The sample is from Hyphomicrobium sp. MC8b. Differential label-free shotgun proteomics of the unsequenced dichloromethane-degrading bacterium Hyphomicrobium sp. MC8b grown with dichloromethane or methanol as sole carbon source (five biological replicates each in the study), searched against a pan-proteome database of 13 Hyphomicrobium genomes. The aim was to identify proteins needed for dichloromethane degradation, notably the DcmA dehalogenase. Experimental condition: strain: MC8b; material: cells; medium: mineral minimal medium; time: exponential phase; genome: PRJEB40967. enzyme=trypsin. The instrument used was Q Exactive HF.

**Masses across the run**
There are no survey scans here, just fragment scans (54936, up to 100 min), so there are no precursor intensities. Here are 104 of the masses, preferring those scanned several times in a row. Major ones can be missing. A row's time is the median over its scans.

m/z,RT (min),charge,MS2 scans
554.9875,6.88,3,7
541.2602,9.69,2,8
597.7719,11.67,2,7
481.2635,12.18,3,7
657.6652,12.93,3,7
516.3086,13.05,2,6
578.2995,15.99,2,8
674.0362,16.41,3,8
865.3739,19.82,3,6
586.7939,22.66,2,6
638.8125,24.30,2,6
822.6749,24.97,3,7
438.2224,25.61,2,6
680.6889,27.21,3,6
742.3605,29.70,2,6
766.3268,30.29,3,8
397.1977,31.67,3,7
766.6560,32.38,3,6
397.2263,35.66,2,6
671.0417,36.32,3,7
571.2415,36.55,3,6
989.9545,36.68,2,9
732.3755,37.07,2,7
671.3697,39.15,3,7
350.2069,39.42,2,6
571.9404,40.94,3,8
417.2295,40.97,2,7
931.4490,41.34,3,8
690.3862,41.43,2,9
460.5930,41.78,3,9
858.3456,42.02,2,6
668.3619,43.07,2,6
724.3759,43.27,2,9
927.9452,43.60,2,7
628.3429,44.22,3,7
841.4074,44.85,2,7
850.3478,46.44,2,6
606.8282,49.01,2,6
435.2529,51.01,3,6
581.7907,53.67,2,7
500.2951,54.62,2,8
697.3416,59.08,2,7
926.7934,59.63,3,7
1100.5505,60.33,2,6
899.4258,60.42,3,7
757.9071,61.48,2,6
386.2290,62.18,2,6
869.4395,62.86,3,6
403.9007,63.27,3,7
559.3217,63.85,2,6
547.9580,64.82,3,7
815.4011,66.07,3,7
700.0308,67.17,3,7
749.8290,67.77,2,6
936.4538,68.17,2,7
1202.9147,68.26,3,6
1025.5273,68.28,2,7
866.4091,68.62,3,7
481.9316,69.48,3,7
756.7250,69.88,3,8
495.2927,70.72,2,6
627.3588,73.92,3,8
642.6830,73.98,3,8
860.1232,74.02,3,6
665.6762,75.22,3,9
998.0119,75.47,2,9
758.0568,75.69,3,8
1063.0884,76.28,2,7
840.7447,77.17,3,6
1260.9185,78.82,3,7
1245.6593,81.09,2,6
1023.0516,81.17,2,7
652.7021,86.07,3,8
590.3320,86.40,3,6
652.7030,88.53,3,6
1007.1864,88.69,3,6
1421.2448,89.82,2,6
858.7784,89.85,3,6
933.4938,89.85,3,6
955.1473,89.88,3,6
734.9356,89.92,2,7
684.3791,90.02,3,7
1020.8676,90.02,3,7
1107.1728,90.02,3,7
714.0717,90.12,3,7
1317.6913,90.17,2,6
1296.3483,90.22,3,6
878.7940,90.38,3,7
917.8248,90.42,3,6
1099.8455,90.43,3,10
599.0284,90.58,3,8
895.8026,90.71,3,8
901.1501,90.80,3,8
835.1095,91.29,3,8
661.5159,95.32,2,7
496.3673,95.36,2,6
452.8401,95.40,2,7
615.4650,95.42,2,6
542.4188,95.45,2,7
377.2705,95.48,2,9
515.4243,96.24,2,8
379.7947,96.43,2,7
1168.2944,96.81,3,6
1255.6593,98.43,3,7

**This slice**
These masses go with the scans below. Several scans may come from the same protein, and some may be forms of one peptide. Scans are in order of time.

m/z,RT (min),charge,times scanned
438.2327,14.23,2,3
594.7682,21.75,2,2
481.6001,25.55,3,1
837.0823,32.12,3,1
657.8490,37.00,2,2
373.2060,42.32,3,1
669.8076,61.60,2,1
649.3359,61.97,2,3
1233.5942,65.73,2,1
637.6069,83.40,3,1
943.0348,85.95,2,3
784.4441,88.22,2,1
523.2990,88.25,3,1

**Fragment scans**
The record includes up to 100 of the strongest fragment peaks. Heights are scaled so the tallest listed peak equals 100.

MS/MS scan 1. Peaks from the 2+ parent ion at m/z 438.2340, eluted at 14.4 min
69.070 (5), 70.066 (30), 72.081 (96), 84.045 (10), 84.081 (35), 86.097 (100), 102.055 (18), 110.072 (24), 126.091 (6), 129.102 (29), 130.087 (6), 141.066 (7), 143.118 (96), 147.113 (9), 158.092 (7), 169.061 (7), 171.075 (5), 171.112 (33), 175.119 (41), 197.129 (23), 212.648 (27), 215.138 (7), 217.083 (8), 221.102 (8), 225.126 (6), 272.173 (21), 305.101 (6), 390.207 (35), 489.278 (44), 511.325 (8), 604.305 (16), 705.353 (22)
Assigned peaks: no assignments
Match: none found

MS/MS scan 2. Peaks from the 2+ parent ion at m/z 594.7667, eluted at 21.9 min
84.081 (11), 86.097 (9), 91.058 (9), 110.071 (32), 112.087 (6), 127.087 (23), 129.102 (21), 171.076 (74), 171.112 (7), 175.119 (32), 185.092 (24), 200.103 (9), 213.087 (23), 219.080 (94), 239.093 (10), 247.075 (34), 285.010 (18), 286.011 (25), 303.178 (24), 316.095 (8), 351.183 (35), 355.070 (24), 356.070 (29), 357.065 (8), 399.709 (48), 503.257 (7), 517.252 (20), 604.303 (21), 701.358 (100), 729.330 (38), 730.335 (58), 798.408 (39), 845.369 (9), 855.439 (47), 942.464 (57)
Assigned peaks: no assignments
Match: no reliable match

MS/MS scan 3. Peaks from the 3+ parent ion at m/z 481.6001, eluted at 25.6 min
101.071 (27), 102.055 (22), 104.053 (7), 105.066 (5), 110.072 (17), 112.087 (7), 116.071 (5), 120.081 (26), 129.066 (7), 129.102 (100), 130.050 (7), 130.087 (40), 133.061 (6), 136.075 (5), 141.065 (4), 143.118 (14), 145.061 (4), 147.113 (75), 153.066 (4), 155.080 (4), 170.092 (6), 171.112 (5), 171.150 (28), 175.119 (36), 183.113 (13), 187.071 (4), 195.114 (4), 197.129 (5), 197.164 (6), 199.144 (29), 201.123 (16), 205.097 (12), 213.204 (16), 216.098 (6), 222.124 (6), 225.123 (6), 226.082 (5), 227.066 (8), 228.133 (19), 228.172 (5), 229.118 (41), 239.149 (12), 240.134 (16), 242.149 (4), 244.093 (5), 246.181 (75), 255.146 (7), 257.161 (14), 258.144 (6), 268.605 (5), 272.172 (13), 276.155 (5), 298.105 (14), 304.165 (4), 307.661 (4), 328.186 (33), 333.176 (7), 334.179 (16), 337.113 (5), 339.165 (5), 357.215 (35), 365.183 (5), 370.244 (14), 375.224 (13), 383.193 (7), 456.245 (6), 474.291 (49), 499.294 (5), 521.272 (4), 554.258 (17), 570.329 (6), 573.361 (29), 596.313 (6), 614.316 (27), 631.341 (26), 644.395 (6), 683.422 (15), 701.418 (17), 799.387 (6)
Assigned peaks: 101.071 immonium Q, 102.055 immonium E, 120.081 b2-H2O++, 129.066 internal GA, 129.102 y1-H2O, 130.087 y1-NH3, 143.118 internal AV-CO, 147.113 y1, 171.112 internal AV, 171.150 internal VV-CO, 199.144 internal VV, 201.123 internal VE-CO, 216.098 internal DQ-CO, 228.133 internal GAV, 228.172 y2-H2O, 229.118 internal VE, 239.149 b2-H2O, 240.134 b2-NH3, 242.149 internal QL, 244.093 internal DQ, 246.181 y2, 257.161 b2, 307.661 b5++, 328.186 internal VVE, 357.215 y3-H2O, 370.244 b3, 375.224 y3, 474.291 y4, 499.294 b4, 573.361 y5, 614.316 b5, 644.395 y6, 701.418 y7, 799.387 b7
Match: KQLEDQGAVVEVK (very high)
From: Large ribosomal subunit protein bL12 (rplL, A0A1I7NCX2, Hyphomicrobium facile)

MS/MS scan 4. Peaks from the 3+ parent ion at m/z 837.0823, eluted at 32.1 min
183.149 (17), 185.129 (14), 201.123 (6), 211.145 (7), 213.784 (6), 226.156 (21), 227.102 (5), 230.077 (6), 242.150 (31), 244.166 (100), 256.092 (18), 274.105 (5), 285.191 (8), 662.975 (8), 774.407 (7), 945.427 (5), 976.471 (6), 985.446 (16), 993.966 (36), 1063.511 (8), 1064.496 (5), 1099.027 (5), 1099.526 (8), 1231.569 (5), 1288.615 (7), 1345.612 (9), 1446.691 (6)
Assigned peaks: no assignments
Match: no reliable match

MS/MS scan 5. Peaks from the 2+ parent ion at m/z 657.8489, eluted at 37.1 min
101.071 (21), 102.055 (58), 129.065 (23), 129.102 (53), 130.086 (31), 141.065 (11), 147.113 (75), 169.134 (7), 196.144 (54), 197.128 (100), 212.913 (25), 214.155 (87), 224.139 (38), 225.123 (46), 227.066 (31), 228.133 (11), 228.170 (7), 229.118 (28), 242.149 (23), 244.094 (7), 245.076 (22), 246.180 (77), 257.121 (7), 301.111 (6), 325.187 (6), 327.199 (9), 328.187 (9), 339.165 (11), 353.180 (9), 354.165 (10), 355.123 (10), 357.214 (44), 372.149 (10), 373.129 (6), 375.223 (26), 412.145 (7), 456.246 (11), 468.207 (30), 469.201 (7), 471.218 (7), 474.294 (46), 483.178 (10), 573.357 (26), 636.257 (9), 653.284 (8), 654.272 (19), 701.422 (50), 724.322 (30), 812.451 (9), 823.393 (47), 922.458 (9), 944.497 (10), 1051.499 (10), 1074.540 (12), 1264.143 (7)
Against scan 3, the neutral mass is about 128.10 Da lighter. Recurring here: that scan's y1, y2, y3, y4, y5 and y7. Shifted by that mass: that scan's b3 to 242.149 (b2 here).
Assigned peaks: 101.071 a1, 102.055 immonium E, 129.065 internal GA, 129.102 y1-H2O, 130.086 y1-NH3, 147.113 y1, 214.155 a2, 224.139 b2-H2O, 225.123 b2-NH3, 227.066 internal ED-H2O, 228.133 internal GAV, 228.170 y2-H2O, 229.118 internal VE, 242.149 b2, 244.094 internal DQ, 245.076 internal ED, 246.180 y2, 257.121 internal QGA, 301.111 internal DQG, 327.199 internal GAVV, 328.187 internal VVE, 353.180 b3-H2O, 354.165 b3-NH3, 357.214 y3-H2O, 372.149 internal DQGA, 375.223 y3, 468.207 b4-H2O, 474.294 y4, 573.357 y5, 653.284 b6-H2O, 654.272 b6-NH3, 701.422 y7, 724.322 b7-H2O, 812.451 y8-NH3, 823.393 b8-H2O, 922.458 b9-H2O, 944.497 y9, 1051.499 b10-H2O
Match: QLEDQGAVVEVK (very high)
From: Large ribosomal subunit protein bL12 (rplL, A0A1I7NCX2, Hyphomicrobium facile)

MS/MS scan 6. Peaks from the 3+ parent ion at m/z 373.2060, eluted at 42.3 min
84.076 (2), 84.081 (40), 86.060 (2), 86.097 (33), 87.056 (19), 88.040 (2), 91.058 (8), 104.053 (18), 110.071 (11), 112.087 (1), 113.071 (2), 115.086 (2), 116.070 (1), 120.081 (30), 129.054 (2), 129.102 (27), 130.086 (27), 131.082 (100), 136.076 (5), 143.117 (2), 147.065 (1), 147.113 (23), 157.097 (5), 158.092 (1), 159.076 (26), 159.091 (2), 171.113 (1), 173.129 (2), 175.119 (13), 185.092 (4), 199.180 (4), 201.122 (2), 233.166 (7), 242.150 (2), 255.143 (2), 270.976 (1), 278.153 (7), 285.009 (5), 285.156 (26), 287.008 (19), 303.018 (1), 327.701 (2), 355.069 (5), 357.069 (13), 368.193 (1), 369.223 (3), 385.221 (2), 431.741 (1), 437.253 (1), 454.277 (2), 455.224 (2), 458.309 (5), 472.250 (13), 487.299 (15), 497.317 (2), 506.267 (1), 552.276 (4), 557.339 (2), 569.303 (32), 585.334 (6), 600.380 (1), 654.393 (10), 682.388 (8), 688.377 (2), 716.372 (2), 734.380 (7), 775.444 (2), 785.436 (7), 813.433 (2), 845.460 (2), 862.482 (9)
Assigned peaks: 84.081 immonium K-NH3, 86.097 immonium L/I, 88.040 immonium D, 104.053 immonium M, 112.087 immonium R-NH3, 129.102 y1-H2O, 130.086 y1-NH3, 131.082 a2, 147.113 y1, 159.076 b2, 278.153 y2, 385.221 internal LRD, 431.741 y7++, 454.277 internal PSLR, 472.250 internal SLRD, 506.267 y4, 569.303 internal PSLRD, 682.388 internal PSLRDL, 775.444 y6, 845.460 y7-NH3, 862.482 y7
Match: SAPSLRDLMK (very high)
From: a variant or close relative of Clp amino terminal domain-containing protein, pathogenicity island component (SAMN04488557_3613, A0A1I7NU56, Hyphomicrobium facile)

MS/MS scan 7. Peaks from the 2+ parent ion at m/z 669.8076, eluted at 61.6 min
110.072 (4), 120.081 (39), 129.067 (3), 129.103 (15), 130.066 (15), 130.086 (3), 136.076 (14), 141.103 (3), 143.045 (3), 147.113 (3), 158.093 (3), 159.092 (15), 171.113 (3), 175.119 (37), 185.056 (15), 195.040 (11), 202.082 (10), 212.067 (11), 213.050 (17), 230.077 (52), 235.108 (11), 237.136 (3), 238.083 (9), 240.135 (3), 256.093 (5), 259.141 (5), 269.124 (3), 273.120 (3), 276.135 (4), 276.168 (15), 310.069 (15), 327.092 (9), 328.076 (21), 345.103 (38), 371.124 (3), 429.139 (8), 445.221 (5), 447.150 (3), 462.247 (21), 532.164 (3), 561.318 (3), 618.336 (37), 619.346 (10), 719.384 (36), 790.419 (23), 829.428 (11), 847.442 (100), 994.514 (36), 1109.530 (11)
Assigned peaks: 120.081 immonium F, 129.067 internal GA, 158.093 y1-NH3, 159.092 immonium W, 175.119 y1, 202.082 a2, 212.067 b2-H2O, 213.050 b2-NH3, 230.077 b2, 259.141 y2-NH3, 276.135 internal FGA, 276.168 y2, 327.092 b3-H2O, 328.076 b3-NH3, 345.103 b3, 445.221 y3-NH3, 462.247 y3, 532.164 b5-NH3, 561.318 y4, 618.336 y5, 719.384 y6, 790.419 y7, 829.428 y8-H2O, 847.442 y8, 994.514 y9, 1109.530 y10
Match: DNDFGATGVWTR (very high)

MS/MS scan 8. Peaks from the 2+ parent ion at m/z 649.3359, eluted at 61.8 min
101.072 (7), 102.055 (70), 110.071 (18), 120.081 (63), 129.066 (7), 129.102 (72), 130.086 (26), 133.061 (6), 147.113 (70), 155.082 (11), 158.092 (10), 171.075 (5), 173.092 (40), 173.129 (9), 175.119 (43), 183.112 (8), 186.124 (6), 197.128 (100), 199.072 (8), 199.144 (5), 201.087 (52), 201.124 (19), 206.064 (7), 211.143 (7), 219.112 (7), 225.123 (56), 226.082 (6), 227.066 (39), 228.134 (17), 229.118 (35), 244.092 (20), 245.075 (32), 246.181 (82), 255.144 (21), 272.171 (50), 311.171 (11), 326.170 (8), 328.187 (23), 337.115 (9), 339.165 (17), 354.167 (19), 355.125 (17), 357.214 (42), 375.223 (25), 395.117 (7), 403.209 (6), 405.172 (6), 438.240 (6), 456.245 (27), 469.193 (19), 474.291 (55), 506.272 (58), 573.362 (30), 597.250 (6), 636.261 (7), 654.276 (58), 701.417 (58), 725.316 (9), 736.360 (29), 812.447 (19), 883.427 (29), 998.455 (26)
Compared with scan 5, this peptide measures about 17.03 Da lighter. Recurring here: scan 5's y1, y2, y3, y4, y5 and y7. Moved by the same mass: scan 5's b2 to 225.123.
Assigned peaks: 101.072 immonium Q, 102.055 immonium E, 129.066 internal GA, 129.102 y1-H2O, 130.086 y1-NH3, 147.113 y1, 197.128 a2, 199.144 internal VV, 201.124 internal VE-CO, 225.123 b2, 227.066 internal ED-H2O, 228.134 internal GAV, 229.118 internal VE, 244.092 internal DQ, 245.075 internal ED, 246.181 y2, 326.170 a3, 328.187 internal VVE, 354.167 b3, 357.214 y3-H2O, 375.223 y3, 469.193 b4, 474.291 y4, 573.362 y5, 597.250 b5, 636.261 b6-H2O, 654.276 b6, 701.417 y7, 725.316 b7, 812.447 y8-NH3
Match: [Gln->pyro-Glu]-QLEDQGAVVEVK (very high)
From: Large ribosomal subunit protein bL12 (rplL, A0A1I7NCX2, Hyphomicrobium facile)

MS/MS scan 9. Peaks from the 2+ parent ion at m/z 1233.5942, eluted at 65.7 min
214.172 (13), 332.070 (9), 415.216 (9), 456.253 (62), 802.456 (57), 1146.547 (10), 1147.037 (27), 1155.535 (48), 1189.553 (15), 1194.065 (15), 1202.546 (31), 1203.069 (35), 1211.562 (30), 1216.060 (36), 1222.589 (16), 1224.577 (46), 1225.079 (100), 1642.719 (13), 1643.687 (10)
Assigned peaks: no assignments
Match: no confident match

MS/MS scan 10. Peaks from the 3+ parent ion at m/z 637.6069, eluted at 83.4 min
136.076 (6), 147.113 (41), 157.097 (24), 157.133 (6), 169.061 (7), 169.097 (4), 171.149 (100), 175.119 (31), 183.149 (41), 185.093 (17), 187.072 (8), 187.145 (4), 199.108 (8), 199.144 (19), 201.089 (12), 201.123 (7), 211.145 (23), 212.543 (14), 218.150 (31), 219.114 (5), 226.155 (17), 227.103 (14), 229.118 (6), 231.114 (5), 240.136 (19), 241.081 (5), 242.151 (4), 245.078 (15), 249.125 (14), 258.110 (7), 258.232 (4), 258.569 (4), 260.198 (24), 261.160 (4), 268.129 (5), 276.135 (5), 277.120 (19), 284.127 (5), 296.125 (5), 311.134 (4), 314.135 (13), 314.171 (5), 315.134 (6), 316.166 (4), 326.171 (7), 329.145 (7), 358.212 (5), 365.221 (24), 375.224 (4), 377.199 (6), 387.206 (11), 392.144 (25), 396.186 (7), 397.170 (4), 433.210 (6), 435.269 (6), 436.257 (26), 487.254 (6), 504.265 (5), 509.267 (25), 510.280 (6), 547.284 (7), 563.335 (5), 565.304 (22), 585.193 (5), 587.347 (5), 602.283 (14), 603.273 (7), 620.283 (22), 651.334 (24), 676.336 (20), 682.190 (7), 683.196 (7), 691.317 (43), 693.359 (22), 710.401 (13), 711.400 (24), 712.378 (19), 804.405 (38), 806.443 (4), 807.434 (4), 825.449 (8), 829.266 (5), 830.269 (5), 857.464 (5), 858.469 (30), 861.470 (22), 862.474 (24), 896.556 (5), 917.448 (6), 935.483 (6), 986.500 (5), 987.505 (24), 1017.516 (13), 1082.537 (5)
Assigned peaks: no assignments
Match: no confident match

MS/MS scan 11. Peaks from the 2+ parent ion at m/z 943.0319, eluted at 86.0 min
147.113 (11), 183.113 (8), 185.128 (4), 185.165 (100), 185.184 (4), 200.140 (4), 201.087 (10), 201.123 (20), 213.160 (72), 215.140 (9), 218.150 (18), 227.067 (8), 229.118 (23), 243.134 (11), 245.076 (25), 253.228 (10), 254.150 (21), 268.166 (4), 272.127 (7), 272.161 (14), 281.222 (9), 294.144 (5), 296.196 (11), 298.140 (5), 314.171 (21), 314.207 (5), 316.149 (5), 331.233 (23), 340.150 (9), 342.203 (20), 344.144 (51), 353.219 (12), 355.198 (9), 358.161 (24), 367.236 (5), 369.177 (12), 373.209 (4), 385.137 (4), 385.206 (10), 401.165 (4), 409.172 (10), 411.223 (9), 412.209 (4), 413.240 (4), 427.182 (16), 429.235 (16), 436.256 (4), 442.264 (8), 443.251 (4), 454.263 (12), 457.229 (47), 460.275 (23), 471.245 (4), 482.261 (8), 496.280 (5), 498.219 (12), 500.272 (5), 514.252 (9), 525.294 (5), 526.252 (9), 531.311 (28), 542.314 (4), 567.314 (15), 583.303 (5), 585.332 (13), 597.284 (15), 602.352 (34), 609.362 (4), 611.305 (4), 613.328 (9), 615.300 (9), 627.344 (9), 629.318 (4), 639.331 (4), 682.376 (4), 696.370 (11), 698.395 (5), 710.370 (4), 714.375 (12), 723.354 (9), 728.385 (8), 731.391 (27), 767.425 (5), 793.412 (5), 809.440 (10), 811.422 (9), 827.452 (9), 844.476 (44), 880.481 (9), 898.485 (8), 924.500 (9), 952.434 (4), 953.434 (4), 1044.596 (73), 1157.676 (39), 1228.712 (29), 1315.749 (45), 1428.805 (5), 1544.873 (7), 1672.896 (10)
Assigned peaks: no assignments
Match: no reliable match

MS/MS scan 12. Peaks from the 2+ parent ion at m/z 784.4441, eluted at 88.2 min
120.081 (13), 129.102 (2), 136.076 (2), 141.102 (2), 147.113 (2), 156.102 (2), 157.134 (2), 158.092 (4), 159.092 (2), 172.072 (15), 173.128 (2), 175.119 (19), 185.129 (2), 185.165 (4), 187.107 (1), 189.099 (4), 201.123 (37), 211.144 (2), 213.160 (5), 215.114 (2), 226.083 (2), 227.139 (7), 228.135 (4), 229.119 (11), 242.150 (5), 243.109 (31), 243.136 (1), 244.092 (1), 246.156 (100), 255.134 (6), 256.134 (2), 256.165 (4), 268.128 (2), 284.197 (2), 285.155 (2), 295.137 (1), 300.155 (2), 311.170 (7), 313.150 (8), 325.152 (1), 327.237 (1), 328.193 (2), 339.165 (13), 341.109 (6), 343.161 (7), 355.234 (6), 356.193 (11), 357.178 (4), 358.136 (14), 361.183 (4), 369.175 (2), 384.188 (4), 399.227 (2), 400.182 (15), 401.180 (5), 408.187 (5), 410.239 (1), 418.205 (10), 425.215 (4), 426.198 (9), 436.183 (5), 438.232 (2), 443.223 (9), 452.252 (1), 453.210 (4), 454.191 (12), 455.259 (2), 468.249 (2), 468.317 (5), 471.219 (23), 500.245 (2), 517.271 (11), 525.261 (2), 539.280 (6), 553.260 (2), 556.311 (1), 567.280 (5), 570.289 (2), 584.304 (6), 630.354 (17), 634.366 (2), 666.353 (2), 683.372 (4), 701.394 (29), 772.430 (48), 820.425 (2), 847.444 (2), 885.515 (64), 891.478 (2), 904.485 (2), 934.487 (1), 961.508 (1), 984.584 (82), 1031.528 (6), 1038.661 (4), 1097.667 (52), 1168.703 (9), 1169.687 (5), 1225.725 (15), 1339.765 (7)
Assigned peaks: 157.134 internal AI-CO, 158.092 y1-NH3, 172.072 internal NG, 175.119 y1, 185.129 internal AI, 185.165 internal IV-CO, 201.123 a2, 213.160 internal IV, 228.135 internal IN, 229.119 b2, 242.150 internal GAI, 243.109 internal NGA, 244.092 internal GDA, 246.156 y2, 256.165 internal LAA, 284.197 internal AIV, 285.155 internal ING, 325.152 b3-H2O, 343.161 b3, 355.234 internal VLAA, 356.193 internal INGA, 361.183 y3, 400.182 b4, 401.180 y4-NH3, 418.205 y4, 443.223 a5, 453.210 b5-H2O, 454.191 b5-NH3, 471.219 b5, 500.245 y5-NH3, 517.271 y5, 556.311 a6, 567.280 b6-NH3, 584.304 b6, 630.354 y6, 683.372 b7, 701.394 y7, 772.430 y8, 885.515 y9, 984.584 y10, 1097.667 y11, 1168.703 y12, 1225.725 y13, 1339.765 y14
Match: DINGAIVLAAIVGDAR (very high)
From: Clp amino terminal domain-containing protein, pathogenicity island component (SAMN04488557_3613, A0A1I7NU56, Hyphomicrobium facile)

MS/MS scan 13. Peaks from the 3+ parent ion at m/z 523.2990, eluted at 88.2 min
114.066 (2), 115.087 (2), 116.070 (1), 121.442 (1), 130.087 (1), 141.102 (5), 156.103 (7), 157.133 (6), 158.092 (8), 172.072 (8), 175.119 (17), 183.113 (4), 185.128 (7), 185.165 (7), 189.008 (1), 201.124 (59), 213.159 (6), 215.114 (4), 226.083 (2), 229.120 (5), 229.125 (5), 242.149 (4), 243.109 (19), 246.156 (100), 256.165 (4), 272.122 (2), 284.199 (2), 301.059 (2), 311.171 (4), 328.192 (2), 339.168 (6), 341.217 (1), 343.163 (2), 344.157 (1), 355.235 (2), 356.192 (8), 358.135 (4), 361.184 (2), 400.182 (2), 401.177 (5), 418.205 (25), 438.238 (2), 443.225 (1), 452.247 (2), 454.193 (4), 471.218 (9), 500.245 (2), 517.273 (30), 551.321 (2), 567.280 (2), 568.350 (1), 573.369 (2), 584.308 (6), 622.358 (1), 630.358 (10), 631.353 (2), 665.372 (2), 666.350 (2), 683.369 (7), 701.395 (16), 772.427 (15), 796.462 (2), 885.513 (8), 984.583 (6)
Same neutral mass as scan 12, in a different charge state and at about the same time. Recurring here: that scan's y3, y4, y5, y6, y7, y8, y9 and y10.
Assigned peaks: 157.133 internal AI-CO, 158.092 y1-NH3, 172.072 internal NG, 175.119 y1, 185.128 internal AI, 185.165 internal IV-CO, 201.124 a2, 213.159 internal IV, 229.120 b2, 242.149 internal GAI, 243.109 internal NGA, 246.156 y2, 256.165 internal LAA, 272.122 internal VGD, 284.199 internal AIV, 341.217 internal GAIV, 343.163 b3, 344.157 y3-NH3, 355.235 internal VLAA, 356.192 internal INGA, 361.184 y3, 400.182 b4, 401.177 y4-NH3, 418.205 y4, 443.225 a5, 454.193 b5-NH3, 471.218 b5, 500.245 y5-NH3, 517.273 y5, 567.280 b6-NH3, 584.308 b6, 630.358 y6, 666.350 b7-NH3, 683.369 b7, 701.395 y7, 772.427 y8, 796.462 b8, 885.513 y9, 984.583 y10
Match: DINGAIVLAAIVGDAR (very high)
From: Clp amino terminal domain-containing protein, pathogenicity island component (SAMN04488557_3613, A0A1I7NU56, Hyphomicrobium facile)

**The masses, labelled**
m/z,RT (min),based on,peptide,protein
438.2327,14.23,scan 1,unknown,-
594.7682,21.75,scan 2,unknown,-
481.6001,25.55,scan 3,KQLEDQGAVVEVK,rplL
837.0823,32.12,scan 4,unknown,-
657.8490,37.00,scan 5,QLEDQGAVVEVK,rplL
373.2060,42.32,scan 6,SAPSLRDLMK,"a variant or close relative of Clp amino terminal domain-containing protein, pathogenicity island component (A0A1I7NU56)"
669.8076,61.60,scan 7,DNDFGATGVWTR,-
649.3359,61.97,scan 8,[Gln->pyro-Glu]-QLEDQGAVVEVK,rplL
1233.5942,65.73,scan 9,unknown,-
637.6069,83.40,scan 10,unknown,-
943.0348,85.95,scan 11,unknown,-
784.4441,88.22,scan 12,DINGAIVLAAIVGDAR,"Clp amino terminal domain-containing protein, pathogenicity island component (A0A1I7NU56)"
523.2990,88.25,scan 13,DINGAIVLAAIVGDAR,"Clp amino terminal domain-containing protein, pathogenicity island component (A0A1I7NU56)"

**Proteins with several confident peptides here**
- Scans 3, 5 and 8: 2 peptides of Large ribosomal subunit protein bL12 (rplL, A0A1I7NCX2, Hyphomicrobium facile). These scans cover residues 111-123 of its 123 residues.
- Scans 6, 12 and 13: 2 peptides of Clp amino terminal domain-containing protein, pathogenicity island component (SAMN04488557_3613, A0A1I7NU56, Hyphomicrobium facile) or of its close relatives.